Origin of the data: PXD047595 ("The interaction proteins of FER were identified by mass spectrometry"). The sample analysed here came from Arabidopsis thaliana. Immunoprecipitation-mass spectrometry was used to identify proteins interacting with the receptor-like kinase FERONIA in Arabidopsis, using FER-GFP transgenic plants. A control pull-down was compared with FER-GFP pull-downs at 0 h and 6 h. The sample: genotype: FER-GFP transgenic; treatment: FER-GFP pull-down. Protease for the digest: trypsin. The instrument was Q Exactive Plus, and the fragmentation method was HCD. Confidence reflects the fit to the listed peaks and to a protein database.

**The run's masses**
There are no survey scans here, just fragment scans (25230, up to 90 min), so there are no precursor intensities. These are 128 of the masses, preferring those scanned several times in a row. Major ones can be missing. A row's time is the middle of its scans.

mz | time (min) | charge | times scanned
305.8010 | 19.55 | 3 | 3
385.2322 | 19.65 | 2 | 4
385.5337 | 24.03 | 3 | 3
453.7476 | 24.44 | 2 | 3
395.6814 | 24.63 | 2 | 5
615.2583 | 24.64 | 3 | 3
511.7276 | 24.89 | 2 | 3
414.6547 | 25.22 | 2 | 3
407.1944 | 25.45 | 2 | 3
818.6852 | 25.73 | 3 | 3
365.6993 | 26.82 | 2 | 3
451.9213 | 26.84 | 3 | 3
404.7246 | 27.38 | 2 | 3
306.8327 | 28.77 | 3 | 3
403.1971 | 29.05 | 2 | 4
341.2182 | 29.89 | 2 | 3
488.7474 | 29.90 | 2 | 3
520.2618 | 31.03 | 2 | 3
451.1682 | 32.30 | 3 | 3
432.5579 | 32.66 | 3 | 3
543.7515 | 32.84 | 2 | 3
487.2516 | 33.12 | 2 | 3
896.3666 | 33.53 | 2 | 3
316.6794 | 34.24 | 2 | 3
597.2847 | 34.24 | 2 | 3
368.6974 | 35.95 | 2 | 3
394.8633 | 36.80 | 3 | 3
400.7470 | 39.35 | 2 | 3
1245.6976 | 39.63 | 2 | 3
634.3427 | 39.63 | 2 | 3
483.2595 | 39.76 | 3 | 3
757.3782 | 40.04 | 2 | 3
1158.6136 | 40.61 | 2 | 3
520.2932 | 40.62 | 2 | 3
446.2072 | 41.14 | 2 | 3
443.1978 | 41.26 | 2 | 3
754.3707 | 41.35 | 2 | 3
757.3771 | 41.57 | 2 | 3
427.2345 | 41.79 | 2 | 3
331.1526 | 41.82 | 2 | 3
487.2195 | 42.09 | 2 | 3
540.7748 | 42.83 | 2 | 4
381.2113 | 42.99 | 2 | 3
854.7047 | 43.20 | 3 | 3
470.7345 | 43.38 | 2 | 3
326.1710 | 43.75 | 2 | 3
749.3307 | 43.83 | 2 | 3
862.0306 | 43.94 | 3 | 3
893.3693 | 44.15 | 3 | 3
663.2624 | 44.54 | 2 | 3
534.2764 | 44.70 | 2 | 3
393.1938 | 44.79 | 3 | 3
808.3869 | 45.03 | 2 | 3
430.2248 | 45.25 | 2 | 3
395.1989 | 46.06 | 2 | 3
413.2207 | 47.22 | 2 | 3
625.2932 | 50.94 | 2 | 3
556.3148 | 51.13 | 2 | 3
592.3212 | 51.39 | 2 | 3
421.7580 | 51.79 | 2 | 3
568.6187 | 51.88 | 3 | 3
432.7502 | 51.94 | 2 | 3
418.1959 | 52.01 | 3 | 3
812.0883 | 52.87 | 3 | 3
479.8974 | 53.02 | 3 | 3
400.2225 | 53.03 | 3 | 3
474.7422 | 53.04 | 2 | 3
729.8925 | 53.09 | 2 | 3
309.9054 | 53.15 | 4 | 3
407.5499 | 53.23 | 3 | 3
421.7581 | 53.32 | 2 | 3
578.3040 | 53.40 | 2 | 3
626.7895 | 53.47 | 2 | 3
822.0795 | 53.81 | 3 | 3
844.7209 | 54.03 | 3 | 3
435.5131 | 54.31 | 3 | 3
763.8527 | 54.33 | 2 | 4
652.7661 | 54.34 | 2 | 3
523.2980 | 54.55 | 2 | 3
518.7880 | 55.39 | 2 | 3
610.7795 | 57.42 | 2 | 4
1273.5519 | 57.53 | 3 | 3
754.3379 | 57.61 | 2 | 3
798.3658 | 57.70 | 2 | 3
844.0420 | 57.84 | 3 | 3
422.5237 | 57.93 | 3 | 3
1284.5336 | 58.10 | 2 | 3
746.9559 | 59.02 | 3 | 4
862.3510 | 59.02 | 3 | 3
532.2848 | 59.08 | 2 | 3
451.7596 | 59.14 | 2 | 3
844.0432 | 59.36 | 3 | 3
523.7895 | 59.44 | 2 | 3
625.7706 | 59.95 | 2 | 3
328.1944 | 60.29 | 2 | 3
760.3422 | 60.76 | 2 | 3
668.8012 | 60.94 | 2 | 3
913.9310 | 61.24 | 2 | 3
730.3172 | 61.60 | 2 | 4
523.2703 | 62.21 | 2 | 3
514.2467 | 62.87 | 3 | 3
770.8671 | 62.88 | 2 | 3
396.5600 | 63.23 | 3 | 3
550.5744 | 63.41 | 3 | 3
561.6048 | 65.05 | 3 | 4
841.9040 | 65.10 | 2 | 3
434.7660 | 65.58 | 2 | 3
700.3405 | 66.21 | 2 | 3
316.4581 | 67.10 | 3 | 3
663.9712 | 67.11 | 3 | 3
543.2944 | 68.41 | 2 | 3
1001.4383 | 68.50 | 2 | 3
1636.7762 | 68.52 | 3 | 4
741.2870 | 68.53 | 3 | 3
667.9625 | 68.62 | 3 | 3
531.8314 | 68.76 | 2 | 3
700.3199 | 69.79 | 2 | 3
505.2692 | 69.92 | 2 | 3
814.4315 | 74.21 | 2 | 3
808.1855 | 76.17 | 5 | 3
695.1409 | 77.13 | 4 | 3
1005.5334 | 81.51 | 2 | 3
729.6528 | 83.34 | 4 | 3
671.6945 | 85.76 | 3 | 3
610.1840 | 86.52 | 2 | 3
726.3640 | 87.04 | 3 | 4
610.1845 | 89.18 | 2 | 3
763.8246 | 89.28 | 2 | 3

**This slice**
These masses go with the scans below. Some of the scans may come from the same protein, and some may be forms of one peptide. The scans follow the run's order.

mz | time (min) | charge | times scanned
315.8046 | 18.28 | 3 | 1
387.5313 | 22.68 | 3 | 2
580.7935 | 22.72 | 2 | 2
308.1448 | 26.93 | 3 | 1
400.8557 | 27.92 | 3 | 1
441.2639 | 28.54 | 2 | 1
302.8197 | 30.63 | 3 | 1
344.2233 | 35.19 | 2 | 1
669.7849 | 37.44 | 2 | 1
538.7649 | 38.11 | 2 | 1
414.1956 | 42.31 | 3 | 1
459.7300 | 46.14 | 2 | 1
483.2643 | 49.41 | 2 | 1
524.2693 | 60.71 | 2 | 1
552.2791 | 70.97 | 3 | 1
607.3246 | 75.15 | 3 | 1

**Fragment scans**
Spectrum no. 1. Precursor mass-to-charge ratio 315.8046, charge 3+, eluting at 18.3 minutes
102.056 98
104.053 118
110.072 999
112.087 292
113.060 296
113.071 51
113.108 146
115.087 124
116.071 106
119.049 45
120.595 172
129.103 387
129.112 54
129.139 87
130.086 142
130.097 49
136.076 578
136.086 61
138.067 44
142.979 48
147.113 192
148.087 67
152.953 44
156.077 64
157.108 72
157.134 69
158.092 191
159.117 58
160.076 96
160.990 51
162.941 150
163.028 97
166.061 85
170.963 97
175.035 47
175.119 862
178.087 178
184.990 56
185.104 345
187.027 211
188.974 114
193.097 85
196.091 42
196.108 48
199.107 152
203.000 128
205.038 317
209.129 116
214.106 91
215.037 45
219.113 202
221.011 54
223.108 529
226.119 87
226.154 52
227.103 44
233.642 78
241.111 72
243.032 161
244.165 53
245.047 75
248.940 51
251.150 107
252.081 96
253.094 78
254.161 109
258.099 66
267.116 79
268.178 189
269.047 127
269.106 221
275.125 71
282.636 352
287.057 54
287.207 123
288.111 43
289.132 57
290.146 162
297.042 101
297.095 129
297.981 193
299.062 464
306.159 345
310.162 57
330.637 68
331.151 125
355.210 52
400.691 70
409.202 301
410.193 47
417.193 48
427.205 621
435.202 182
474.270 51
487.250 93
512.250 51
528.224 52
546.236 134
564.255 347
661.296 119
Proposed peptides:
1. SYMHHDR: 90%
Peak identities: 110.072 [Imm-H] | 175.119 [y1] | 427.205 [y3] | 136.076 [Imm-Y] | 223.108 [a2] | 282.636 [y4(2+)] | 112.087 [Imm-R-NH3] | 158.092 [y1-NH3] | 290.146 [y2] | 104.053 [Imm-M] | 214.106 [y3(2+)] | 157.108 [y1-H2O] | 129.112 [Imm-R]

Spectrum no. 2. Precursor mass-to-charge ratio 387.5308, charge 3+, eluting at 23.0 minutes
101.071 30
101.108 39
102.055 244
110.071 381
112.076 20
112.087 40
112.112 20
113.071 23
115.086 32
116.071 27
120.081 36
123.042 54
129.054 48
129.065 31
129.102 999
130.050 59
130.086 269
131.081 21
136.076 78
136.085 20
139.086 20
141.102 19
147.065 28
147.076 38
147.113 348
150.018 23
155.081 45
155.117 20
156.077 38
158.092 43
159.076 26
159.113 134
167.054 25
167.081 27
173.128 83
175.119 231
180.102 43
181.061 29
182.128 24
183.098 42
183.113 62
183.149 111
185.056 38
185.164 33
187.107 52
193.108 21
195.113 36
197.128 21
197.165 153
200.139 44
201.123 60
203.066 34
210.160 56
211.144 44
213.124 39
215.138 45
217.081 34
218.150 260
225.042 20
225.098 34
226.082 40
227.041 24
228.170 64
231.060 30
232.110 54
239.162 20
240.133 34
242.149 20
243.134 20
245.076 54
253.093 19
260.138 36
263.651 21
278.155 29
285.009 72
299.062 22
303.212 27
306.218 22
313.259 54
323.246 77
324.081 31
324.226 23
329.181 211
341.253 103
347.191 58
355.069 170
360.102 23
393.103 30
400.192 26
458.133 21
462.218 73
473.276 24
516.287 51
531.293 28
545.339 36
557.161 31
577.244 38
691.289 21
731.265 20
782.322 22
Proposed peptides:
1. KVLENDDEAK: 99%
Peak identities: 129.102 [y1-H2O] | 147.113 [y1] | 130.086 [y1-NH3] | 218.150 [y2] | 102.055 [Imm-E] | 329.181 [y3-H2O] | 341.253 [b3] | 323.246 [b3-H2O] | 462.218 [y4] | 228.170 [b2] | 201.123 [y2-NH3] | 347.191 [y3] | 210.160 [b2-H2O] | 313.259 [a3] | 211.144 [b2-NH3] | 200.139 [y2-H2O] | 101.108 [a1] | 577.244 [y5] | 360.102 [int. DDE] | 324.226 [b3-NH3] | 691.289 [y6]

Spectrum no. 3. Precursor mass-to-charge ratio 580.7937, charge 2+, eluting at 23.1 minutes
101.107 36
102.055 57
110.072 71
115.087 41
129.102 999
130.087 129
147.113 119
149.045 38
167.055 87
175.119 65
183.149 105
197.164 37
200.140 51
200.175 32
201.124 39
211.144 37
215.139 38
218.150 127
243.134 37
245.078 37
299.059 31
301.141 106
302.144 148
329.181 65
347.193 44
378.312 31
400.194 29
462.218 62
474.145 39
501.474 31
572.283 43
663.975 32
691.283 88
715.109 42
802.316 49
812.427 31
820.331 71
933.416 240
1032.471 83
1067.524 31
The same neutral mass as scan 2, at another charge and at about the same time. The peaks in common include that scan's y1, y2, y3, y4 and y6.
Proposed peptides:
1. KVLENDDEAK: 99%
Peak identities: 129.102 [y1-H2O] | 933.416 [y8] | 130.087 [y1-NH3] | 218.150 [y2] | 147.113 [y1] | 691.283 [y6] | 820.331 [y7] | 329.181 [y3-H2O] | 462.218 [y4] | 102.055 [Imm-E] | 200.140 [y2-H2O] | 802.316 [y7-H2O] | 347.193 [y3] | 572.283 [prec-NH3(2+)] | 474.145 [int. ENDD] | 201.124 [y2-NH3] | 211.144 [b2-NH3] | 101.107 [a1] | 200.175 [a2]

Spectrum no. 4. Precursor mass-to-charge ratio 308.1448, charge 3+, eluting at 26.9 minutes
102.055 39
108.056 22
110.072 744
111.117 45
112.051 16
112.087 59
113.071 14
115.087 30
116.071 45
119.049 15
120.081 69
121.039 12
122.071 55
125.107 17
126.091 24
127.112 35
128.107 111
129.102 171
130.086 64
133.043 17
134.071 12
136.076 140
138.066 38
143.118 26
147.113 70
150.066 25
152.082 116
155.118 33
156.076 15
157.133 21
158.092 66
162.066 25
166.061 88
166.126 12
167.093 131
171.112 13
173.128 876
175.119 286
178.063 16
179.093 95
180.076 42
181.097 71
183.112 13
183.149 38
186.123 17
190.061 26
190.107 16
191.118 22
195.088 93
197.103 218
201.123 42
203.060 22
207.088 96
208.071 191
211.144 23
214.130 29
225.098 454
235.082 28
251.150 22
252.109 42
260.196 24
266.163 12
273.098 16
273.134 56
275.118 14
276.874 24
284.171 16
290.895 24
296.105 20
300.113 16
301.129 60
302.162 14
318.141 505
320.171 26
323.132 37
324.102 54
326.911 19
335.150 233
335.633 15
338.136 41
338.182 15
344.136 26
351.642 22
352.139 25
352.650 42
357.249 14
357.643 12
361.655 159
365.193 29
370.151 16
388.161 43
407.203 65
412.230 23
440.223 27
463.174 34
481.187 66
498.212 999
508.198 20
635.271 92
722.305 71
Proposed peptides:
1. SLSHYC(+57.02)R: 99%
Peak identities: 498.212 [y3] | 173.128 [a2] | 110.072 [Imm-H] | 318.141 [y4(2+)] | 225.098 [int. SH] | 175.119 [y1] | 335.150 [y2] | 197.103 [int. SH-CO] | 361.655 [y5(2+)] | 136.076 [Imm-Y] | 207.088 [int. SH-H2O] | 635.271 [y4] | 722.305 [y5] | 481.187 [y3-NH3] | 158.092 [y1-NH3] | 407.203 [b4-H2O] | 301.129 [int. HY] | 112.087 [Imm-R-NH3] | 273.134 [int. HY-CO] | 324.102 [int. YC(+57.02)] | 388.161 [int. SHY] | 201.123 [b2] | 352.650 [y5-H2O(2+)] | 320.171 [int. LSH-H2O] | 296.105 [int. YC(+57.02)-CO] | 133.043 [Imm-C(cam)] | 370.151 [int. SHY-H2O] | 338.182 [int. LSH] | 183.112 [b2-H2O]

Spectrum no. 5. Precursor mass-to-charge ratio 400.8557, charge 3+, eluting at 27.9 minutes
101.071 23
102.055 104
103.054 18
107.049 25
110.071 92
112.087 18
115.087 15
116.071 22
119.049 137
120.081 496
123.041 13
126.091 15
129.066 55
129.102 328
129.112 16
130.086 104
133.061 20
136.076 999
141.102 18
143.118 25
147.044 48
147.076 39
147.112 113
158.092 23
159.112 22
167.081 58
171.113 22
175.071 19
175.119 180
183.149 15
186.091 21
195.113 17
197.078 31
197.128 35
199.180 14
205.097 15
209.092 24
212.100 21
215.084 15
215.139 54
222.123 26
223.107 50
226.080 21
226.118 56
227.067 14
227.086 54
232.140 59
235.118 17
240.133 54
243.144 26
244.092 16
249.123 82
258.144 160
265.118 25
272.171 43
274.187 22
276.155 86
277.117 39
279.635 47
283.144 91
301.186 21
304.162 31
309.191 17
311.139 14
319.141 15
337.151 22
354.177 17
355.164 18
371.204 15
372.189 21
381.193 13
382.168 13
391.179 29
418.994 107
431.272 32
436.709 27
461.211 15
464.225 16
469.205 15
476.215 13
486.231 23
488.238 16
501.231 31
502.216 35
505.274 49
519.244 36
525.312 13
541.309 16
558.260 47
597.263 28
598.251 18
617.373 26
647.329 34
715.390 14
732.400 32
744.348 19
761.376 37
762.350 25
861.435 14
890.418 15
Proposed peptides:
1. YFENKQDEK: 99%
Peak identities: 136.076 [Imm-Y] | 120.081 [Imm-F] | 129.102 [y1-H2O] | 258.144 [y2-H2O] | 147.112 [y1] | 102.055 [Imm-E] | 130.086 [y1-NH3] | 283.144 [a2] | 276.155 [y2] | 249.123 [int. FE-CO] | 277.117 [int. FE] | 761.376 [y6] | 519.244 [y4] | 502.216 [y4-NH3] | 647.329 [y5] | 501.231 [y4-H2O] | 391.179 [y3] | 436.709 [y7-H2O(2+)] | 243.144 [int. NK] | 486.231 [int. NKQD] | 101.071 [Imm-Q] | 372.189 [y6-H2O(2+)] | 226.080 [int. EN-H2O] | 744.348 [y6-NH3] | 244.092 [int. EN] | 890.418 [y7] | 371.204 [int. NKQ] | 311.139 [b2] | 381.193 [y6(2+)]

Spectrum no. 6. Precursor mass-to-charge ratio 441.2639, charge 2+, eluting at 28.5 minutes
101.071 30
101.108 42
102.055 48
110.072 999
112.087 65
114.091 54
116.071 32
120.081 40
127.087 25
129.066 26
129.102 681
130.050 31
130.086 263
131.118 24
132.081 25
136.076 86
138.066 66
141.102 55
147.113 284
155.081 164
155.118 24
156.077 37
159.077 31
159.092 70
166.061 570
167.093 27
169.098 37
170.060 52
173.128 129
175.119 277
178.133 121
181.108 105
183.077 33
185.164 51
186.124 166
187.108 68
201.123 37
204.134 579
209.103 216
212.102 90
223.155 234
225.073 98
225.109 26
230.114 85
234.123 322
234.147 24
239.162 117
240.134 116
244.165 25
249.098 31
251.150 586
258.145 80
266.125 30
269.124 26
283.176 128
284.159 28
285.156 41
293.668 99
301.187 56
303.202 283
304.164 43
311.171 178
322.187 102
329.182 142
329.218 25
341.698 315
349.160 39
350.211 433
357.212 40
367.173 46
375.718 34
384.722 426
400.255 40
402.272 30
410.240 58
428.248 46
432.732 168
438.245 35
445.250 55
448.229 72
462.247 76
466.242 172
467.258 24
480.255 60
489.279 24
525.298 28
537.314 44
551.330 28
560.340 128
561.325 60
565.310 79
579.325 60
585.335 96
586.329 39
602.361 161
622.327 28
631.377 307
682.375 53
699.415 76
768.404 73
Proposed peptides:
1. IHAGTVVGK: 99%
Peak identities: 110.072 [Imm-H] | 129.102 [y1-H2O] | 251.150 [b2] | 204.134 [y2] | 384.722 [y8(2+)] | 631.377 [y7] | 147.113 [y1] | 303.202 [y3] | 130.086 [y1-NH3] | 223.155 [a2] | 186.124 [y2-H2O] | 329.182 [int. AGTV] | 560.340 [y6] | 240.134 [int. GTV-H2O] | 322.187 [b3] | 212.102 [int. AGT-H2O] | 230.114 [int. AGT] | 258.145 [int. GTV] | 462.247 [b5-H2O] | 187.108 [y2-NH3] | 480.255 [b5] | 579.325 [b6] | 367.173 [int. HAGT] | 101.108 [Imm-K] | 357.212 [int. GTVV] | 375.718 [y8-H2O(2+)] | 402.272 [y4] | 266.125 [int. HAG] | 551.330 [a6]

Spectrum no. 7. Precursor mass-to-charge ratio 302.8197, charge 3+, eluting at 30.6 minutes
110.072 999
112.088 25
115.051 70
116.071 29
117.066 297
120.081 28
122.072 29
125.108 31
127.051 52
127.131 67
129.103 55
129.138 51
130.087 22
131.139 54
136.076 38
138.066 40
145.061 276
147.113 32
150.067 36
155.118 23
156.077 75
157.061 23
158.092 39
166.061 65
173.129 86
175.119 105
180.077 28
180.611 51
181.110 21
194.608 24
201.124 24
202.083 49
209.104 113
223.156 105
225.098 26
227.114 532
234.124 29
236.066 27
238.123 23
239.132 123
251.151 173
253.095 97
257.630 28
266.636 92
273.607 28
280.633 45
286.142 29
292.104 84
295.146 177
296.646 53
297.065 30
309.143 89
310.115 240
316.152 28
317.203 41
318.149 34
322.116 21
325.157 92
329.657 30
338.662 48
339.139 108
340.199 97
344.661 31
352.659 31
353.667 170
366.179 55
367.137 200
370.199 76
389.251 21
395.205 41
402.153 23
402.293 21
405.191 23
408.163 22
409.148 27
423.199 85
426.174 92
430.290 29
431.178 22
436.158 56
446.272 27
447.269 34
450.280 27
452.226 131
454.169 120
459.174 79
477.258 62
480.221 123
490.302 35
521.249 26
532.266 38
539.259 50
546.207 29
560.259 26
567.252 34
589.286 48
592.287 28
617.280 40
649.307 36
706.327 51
Proposed peptides:
1. LSGGDHIHA: 99%
Peak identities: 110.072 [Imm-H] | 227.114 [y2] | 310.115 [int. GDH] | 367.137 [int. GGDH] | 353.667 [y7(2+)] | 239.132 [y4(2+)] | 209.104 [y2-H2O] | 340.199 [y3] | 325.157 [y6(2+)] | 173.129 [a2] | 423.199 [int. GDHI] | 477.258 [y4] | 366.179 [int. DHI] | 296.646 [y5(2+)] | 706.327 [y7] | 539.259 [a6] | 202.083 [int. SGG] | 649.307 [y6] | 567.252 [b6] | 344.661 [y7-H2O(2+)] | 592.287 [y5] | 316.152 [y6-H2O(2+)] | 201.124 [b2]

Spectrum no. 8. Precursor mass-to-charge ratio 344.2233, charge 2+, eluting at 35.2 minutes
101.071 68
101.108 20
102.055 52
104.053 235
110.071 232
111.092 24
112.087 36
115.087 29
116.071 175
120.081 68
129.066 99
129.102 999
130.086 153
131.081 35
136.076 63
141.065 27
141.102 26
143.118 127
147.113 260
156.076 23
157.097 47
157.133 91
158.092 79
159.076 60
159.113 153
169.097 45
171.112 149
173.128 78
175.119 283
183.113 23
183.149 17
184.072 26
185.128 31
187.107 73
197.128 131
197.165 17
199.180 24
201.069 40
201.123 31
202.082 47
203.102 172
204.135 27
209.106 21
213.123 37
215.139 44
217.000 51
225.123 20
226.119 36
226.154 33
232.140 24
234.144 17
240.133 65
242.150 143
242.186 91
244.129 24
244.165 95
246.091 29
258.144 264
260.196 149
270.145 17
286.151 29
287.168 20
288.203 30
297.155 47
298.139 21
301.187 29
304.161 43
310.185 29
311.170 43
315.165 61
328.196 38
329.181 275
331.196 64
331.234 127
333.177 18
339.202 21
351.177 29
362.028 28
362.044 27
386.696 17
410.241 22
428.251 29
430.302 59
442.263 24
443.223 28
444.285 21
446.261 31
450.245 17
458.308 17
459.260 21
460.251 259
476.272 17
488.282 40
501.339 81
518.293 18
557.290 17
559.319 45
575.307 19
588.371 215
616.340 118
Proposed peptides:
1. VSAVAIK: 95%
Peak identities: 129.102 [y1-H2O] | 329.181 [int. SAVA] | 258.144 [b3] | 147.113 [y1] | 588.371 [y6] | 159.113 [a2] | 130.086 [y1-NH3] | 260.196 [y2] | 242.150 [int. AVA] | 331.234 [y3] | 242.186 [y2-H2O] | 501.339 [y5] | 187.107 [b2] | 240.133 [b3-H2O] | 430.302 [y4] | 169.097 [b2-H2O] | 428.251 [b5] | 410.241 [b5-H2O] | 339.202 [b4-H2O] | 101.108 [Imm-K]

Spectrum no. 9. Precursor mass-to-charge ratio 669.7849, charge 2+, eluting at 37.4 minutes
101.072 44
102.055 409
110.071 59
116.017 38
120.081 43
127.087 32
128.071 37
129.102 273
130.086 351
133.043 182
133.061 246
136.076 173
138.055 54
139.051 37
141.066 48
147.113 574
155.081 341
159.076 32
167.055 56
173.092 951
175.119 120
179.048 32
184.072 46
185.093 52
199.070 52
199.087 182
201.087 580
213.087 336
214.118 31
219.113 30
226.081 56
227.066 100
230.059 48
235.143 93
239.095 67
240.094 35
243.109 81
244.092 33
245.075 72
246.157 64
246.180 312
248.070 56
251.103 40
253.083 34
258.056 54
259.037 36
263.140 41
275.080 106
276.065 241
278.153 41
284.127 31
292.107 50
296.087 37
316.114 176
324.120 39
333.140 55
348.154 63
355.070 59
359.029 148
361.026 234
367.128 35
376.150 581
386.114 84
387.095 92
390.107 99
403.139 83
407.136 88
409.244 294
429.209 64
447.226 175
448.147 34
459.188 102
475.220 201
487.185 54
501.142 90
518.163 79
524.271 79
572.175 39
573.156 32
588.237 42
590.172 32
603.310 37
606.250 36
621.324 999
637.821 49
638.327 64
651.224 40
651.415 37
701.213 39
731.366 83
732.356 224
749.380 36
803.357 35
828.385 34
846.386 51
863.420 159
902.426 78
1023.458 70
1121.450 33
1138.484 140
Proposed peptides:
1. AEDC(+57.02)NQPDYVK: 99%
Peak identities: 621.324 [y5] | 173.092 [a2] | 376.150 [int. PDY] | 201.087 [b2] | 147.113 [y1] | 102.055 [Imm-E] | 130.086 [y1-NH3] | 213.087 [int. PD] | 246.180 [y2] | 409.244 [y3] | 129.102 [y1-H2O] | 276.065 [int. DC(+57.02)] | 732.356 [y6-NH3] | 475.220 [int. PDYV] | 133.043 [Imm-C(cam)] | 316.114 [b3] | 136.076 [Imm-Y] | 863.420 [y7] | 1138.484 [y9] | 275.080 [int. C(+57.02)N] | 227.066 [int. ED-H2O] | 390.107 [int. DC(+57.02)N] | 235.143 [int. YV-CO] | 403.139 [int. C(+57.02)NQ] | 731.366 [y6-H2O] | 243.109 [int. NQ] | 518.163 [int. DC(+57.02)NQ] | 524.271 [y4] | 245.075 [int. ED] | 1023.458 [y8] | 248.070 [int. DC(+57.02)-CO] | 185.093 [int. PD-CO] | 101.072 [Imm-Q] | 263.140 [int. YV] | 701.213 [b6-NH3] | 572.175 [b5-H2O] | 603.310 [y5-H2O] | 749.380 [y6] | 1121.450 [y9-NH3] | 573.156 [b5-NH3]

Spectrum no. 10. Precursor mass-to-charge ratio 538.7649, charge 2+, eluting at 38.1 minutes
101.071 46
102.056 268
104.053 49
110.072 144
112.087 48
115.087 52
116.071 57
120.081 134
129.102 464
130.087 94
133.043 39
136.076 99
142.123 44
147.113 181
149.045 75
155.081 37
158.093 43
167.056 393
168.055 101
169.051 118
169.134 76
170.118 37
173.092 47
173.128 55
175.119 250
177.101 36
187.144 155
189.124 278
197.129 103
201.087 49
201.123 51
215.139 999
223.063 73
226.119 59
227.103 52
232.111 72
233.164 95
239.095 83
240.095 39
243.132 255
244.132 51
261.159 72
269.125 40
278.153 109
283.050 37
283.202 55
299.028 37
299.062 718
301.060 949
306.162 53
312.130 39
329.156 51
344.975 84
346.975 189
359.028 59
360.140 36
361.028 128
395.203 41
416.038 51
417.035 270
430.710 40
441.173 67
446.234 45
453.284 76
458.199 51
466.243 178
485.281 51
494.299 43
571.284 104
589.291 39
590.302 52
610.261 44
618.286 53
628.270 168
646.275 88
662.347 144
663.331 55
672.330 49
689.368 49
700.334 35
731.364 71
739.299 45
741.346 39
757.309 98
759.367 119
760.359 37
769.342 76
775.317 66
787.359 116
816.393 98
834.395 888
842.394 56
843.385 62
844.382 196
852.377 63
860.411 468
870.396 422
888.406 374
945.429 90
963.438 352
Proposed peptides:
1. LEGDRESTLG: 99%
Peak identities: 215.139 [a2] | 834.395 [y8] | 860.411 [a8] | 870.396 [b8-H2O] | 888.406 [b8] | 963.438 [y9] | 189.124 [y2] | 102.056 [Imm-E] | 243.132 [b2] | 662.347 [y6] | 759.367 [y7-H2O] | 787.359 [b7] | 571.284 [b5] | 816.393 [y8-H2O] | 945.429 [y9-H2O] | 769.342 [b7-H2O] | 329.156 [int. GDR] | 458.199 [int. EGDR] | 112.087 [Imm-R-NH3]

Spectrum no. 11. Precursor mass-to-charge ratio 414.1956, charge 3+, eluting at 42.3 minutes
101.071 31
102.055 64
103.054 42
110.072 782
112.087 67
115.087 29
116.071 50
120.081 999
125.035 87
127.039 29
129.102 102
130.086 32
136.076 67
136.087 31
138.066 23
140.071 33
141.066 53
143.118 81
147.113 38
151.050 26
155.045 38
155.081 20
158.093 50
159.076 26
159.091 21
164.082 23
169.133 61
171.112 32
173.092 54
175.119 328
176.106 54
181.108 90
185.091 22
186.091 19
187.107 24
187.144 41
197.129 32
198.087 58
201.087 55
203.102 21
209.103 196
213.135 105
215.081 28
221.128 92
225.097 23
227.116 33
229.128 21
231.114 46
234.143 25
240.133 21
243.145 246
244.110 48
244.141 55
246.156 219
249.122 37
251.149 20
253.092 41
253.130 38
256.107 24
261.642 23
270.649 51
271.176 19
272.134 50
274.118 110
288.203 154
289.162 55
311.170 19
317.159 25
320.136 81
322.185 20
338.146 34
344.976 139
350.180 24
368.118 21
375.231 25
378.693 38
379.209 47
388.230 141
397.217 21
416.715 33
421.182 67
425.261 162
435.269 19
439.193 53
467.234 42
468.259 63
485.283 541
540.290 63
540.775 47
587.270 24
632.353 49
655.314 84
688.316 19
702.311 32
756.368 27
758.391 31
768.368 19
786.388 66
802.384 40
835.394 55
Proposed peptides:
1. HAETFDDHLR: 99%
Peak identities: 120.081 [Imm-F] | 110.072 [Imm-H] | 175.119 [y1] | 209.103 [b2] | 425.261 [y3] | 288.203 [y2] | 213.135 [y3(2+)] | 221.128 [int. TF-CO] | 181.108 [a2] | 655.314 [y5] | 320.136 [b3-H2O] | 112.087 [Imm-R-NH3] | 421.182 [b4-H2O] | 102.055 [Imm-E] | 540.290 [y4] | 201.087 [int. AE] | 173.092 [int. AE-CO] | 439.193 [b4] | 270.649 [y4(2+)] | 158.093 [y1-NH3] | 231.114 [int. TF-H2O] | 253.092 [int. DH] | 802.384 [y6] | 249.122 [int. TF] | 338.146 [b3] | 225.097 [int. DH-CO] | 261.642 [y4-H2O(2+)] | 368.118 [int. DDH] | 251.149 [int. HL] | 271.176 [y2-NH3]

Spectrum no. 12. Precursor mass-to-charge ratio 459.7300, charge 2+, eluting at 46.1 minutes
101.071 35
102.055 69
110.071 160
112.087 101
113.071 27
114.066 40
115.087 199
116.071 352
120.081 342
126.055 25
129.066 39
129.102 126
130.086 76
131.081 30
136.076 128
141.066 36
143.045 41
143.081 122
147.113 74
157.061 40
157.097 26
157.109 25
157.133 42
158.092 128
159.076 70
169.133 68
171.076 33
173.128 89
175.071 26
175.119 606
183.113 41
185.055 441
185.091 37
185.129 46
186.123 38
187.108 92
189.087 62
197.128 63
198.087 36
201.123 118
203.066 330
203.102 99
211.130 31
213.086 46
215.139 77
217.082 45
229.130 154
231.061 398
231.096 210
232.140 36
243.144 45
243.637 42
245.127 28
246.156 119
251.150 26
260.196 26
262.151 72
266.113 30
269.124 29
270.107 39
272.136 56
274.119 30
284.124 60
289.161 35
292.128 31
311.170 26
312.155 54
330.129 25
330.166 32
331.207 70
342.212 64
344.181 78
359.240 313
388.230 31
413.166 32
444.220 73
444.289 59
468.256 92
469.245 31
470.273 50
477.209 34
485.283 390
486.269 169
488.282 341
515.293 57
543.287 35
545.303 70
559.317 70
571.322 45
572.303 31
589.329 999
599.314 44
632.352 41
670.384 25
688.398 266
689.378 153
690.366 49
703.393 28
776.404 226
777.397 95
Proposed peptides:
1. DDVTEIAR: 99%
Peak identities: 589.329 [y5] | 175.119 [y1] | 231.061 [b2] | 488.282 [y4] | 203.066 [a2] | 359.240 [y3] | 688.398 [y6] | 229.130 [y2-NH3] | 158.092 [y1-NH3] | 246.156 [y2] | 112.087 [Imm-R-NH3] | 344.181 [int. TEI] | 102.055 [Imm-E] | 342.212 [y3-NH3] | 312.155 [int. VTE-H2O] | 470.273 [y4-H2O] | 571.322 [y5-H2O] | 413.166 [b4-H2O] | 330.166 [int. VTE] | 572.303 [y5-NH3] | 670.384 [y6-H2O] | 330.129 [b3] | 157.109 [y1-H2O]

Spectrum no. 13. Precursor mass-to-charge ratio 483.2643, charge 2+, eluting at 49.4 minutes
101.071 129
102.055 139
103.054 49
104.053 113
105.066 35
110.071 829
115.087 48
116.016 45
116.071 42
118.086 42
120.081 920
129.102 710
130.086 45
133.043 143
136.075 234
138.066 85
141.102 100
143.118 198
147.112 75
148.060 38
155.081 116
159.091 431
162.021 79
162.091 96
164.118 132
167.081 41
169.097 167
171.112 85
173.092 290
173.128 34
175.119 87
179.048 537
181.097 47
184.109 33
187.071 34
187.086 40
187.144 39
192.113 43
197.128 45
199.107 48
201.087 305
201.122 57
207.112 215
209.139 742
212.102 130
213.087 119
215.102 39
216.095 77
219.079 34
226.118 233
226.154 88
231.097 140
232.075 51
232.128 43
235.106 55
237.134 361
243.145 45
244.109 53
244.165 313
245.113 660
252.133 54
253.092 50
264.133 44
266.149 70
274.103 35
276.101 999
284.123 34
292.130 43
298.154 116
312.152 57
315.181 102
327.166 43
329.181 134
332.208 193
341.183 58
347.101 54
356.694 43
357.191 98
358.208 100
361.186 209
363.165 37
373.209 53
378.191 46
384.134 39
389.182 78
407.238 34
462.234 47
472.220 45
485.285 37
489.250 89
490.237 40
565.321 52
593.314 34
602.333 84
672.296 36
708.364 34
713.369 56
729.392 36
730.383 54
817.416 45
Proposed peptides:
1. HVLGWKPE: 35%
Peak identities: 110.071 [Imm-H] | 209.139 [a2] | 245.113 [y2] | 159.091 [Imm-W] | 237.134 [b2] | 332.208 [b3-H2O] | 102.055 [Imm-E] | 357.191 [int. LGW] | 373.209 [y3] | 565.321 [a5] | 148.060 [y1] | 485.285 [int. LGWK] | 729.392 [y6] | 407.238 [b4] | 593.314 [b5]

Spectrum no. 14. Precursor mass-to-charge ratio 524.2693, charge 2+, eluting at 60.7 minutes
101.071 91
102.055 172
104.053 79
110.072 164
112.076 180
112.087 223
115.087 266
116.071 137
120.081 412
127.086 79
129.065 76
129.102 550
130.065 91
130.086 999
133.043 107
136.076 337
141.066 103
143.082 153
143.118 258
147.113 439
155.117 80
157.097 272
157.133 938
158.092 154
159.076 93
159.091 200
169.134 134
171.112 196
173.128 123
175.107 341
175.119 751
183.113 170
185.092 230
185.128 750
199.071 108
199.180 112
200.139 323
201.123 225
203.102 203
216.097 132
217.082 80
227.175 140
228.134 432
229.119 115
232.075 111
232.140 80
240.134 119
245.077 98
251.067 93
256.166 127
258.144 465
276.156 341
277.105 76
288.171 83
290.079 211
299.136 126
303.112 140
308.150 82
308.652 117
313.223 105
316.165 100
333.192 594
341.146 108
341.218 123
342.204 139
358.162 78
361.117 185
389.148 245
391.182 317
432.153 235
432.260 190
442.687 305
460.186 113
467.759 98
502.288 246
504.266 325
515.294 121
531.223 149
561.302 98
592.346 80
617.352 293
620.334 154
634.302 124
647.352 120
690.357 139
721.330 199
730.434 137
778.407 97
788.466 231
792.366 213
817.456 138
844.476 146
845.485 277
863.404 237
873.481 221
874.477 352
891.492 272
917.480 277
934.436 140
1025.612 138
Proposed peptides:
1. LAAAC(+57.02)EVWK: 99%
Peak identities: 130.086 [y1-NH3] | 157.133 [a2] | 185.128 [b2] | 333.192 [y2] | 129.102 [y1-H2O] | 147.113 [y1] | 389.148 [int. C(+57.02)EV] | 863.404 [y7] | 432.153 [int. AAC(+57.02)E] | 792.366 [y6] | 159.091 [Imm-W] | 721.330 [y5] | 432.260 [y3] | 361.117 [int. AC(+57.02)E] | 102.055 [Imm-E] | 934.436 [y8] | 303.112 [int. AAC(+57.02)] | 256.166 [b3] | 460.186 [int. AC(+57.02)EV] | 133.043 [Imm-C(cam)] | 316.165 [y2-NH3] | 561.302 [y4]

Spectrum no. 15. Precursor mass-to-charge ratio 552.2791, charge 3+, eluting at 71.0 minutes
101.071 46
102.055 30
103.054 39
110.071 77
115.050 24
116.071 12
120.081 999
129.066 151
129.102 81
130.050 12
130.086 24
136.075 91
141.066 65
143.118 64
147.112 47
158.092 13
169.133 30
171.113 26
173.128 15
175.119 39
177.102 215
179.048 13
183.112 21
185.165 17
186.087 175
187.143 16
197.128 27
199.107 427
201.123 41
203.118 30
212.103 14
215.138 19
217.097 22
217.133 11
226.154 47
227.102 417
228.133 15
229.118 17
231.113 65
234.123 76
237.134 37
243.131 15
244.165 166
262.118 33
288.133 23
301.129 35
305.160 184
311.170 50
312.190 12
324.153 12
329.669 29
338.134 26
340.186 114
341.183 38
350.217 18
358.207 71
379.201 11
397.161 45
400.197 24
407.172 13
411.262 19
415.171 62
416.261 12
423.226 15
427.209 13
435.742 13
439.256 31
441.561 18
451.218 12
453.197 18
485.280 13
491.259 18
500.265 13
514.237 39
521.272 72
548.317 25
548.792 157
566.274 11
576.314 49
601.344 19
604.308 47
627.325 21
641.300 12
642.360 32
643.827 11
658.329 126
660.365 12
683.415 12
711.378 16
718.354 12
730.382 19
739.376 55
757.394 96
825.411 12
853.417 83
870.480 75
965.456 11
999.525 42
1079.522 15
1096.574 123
Proposed peptides:
1. AGGFPEPEIVHYNPK: 99%
Peak identities: 120.081 [Imm-F] | 199.107 [int. PE-CO] | 227.102 [int. PE] | 186.087 [b3] | 244.165 [y2] | 548.792 [y9(2+)] | 129.066 [b2] | 658.329 [y5] | 1096.574 [y9] | 340.186 [int. PEI] | 757.394 [y6] | 136.075 [Imm-Y] | 129.102 [y1-H2O] | 110.071 [Imm-H] | 870.480 [y7] | 521.272 [y4] | 358.207 [y3] | 415.171 [int. HYN] | 739.376 [int. PEIVHY] | 576.314 [int. PEIVH] | 226.154 [y2-H2O] | 604.308 [y10-H2O(2+)] | 147.112 [y1] | 101.071 [a2] | 999.525 [y8] | 514.237 [int. VHYN] | 341.183 [y3-NH3] | 237.134 [int. VH] | 301.129 [int. HY] | 262.118 [int. GGF] | 439.256 [int. PEIV] | 102.055 [Imm-E] | 329.669 [y5(2+)] | 115.050 [int. GG] | 400.197 [int. VHY] | 130.086 [y1-NH3] | 215.138 [int. EI-CO] | 350.217 [int. IVH] | 453.197 [int. PEPE] | 491.259 [y8-H2O(2+)] | 243.131 [int. EI] | 212.103 [int. NP] | 435.742 [y7(2+)] | 158.092 [a3] | 500.265 [y8(2+)] | 324.153 [int. PEP] | 641.300 [y5-NH3] | 379.201 [y6(2+)]

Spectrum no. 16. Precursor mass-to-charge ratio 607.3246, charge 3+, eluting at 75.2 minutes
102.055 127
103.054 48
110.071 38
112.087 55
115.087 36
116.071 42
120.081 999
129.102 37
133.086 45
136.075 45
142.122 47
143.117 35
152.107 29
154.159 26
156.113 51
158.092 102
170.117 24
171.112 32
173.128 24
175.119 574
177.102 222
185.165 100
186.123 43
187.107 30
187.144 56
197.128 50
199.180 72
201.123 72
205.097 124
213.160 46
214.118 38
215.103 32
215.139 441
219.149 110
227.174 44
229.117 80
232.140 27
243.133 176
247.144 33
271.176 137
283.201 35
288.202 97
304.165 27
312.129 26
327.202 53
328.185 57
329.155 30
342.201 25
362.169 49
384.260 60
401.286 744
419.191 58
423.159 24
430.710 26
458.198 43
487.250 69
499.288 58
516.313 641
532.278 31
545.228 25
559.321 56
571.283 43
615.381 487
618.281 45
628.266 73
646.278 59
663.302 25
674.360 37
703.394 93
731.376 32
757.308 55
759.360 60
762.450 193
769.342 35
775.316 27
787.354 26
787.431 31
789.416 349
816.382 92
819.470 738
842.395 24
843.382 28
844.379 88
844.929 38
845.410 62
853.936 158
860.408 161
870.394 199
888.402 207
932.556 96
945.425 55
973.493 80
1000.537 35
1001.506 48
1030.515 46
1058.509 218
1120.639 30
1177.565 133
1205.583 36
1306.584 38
Against scan 10, the neutral mass is about 743.44 Da heavier. Shared peaks include scan 10's b2, b5, b7 and b8. Moved by the same mass: scan 10's y2 to 932.556 (y8 here).
Proposed peptides:
1. LEGDRESTLGFVDLLR: 99%
Peak identities: 120.081 [Imm-F] | 401.286 [y3] | 819.470 [y7] | 516.313 [y4] | 175.119 [y1] | 615.381 [y5] | 215.139 [a2] | 789.416 [y14(2+)] | 177.102 [int. GF-CO] | 1058.509 [b10] | 888.402 [b8] | 870.394 [b8-H2O] | 762.450 [y6] | 243.133 [b2] | 860.408 [a8] | 853.936 [y15(2+)] | 271.176 [y2-NH3] | 102.055 [Imm-E] | 205.097 [int. GF] | 219.149 [int. FV-CO] | 158.092 [y1-NH3] | 288.202 [y2] | 932.556 [y8] | 703.394 [y12(2+)] | 229.117 [int. DL] | 201.123 [int. DL-CO] | 199.180 [int. LL-CO] | 759.360 [a7] | 384.260 [y3-NH3] | 419.191 [int. GFVD] | 499.288 [y4-NH3] | 328.185 [int. VDL] | 112.087 [Imm-R-NH3] | 362.169 [int. FVD] | 1030.515 [a10] | 227.174 [int. LL] | 458.198 [int. EGDR] | 571.283 [b5] | 844.929 [y15-H2O(2+)] | 1205.583 [b11] | 143.117 [int. LG-CO] | 769.342 [b7-H2O] | 247.144 [int. FV] | 215.103 [int. VD] | 171.112 [int. LG] | 329.155 [int. GDR] | 1120.639 [y10] | 187.107 [int. VD-CO] | 304.165 [int. GFV] | 787.354 [b7] | 342.201 [int. DLL]

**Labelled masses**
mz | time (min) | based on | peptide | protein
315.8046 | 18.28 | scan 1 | SYMHHDR | MIK2 (or a close relative)
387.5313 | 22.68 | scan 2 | KVLENDDEAK | MIK2
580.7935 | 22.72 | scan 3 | KVLENDDEAK | MIK2
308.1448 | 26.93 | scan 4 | SLSHYC(+57.02)R | rbcL
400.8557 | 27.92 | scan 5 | YFENKQDEK | hypothetical protein (A0A7G2ENT5)
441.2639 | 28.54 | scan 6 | IHAGTVVGK | rbcL
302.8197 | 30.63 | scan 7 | LSGGDHIHA | rbcL
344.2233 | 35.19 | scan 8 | VSAVAIK | 3-hydroxyacyl-[acyl-carrier-protein] dehydratase (Q9LX13)
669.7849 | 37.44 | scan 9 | AEDC(+57.02)NQPDYVK | RPS12A (or a close relative)
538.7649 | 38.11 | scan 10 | LEGDRESTLG | rbcL
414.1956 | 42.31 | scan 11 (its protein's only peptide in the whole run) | HAETFDDHLR | LYSA1 (or a close relative) (rests on one peptide)
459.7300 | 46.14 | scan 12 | DDVTEIAR | RPL12A (or a close relative)
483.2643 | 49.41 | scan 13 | HVLGWKPE (only a guess) | CSP41B, if the peptide is right
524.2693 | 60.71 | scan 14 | LAAAC(+57.02)EVWK | rbcL
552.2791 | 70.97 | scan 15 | AGGFPEPEIVHYNPK | CSP41B
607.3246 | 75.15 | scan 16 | LEGDRESTLGFVDLLR | rbcL

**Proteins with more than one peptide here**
- Scans 1, 2 and 3: 2 peptides of MDIS1-interacting receptor like kinase 2 (MIK2, Q8VZG8). These scans cover residues 863-872 and 891-897 of its 1045 residues. 1 of the peptides could also come from a close relative.
- Scans 4, 6, 7, 10, 14 and 16: 6 peptides of Ribulose bisphosphate carboxylase large chain (rbcL, O03042). These scans cover residues 279-285, 320-350 and 455-463 of its 479 residues.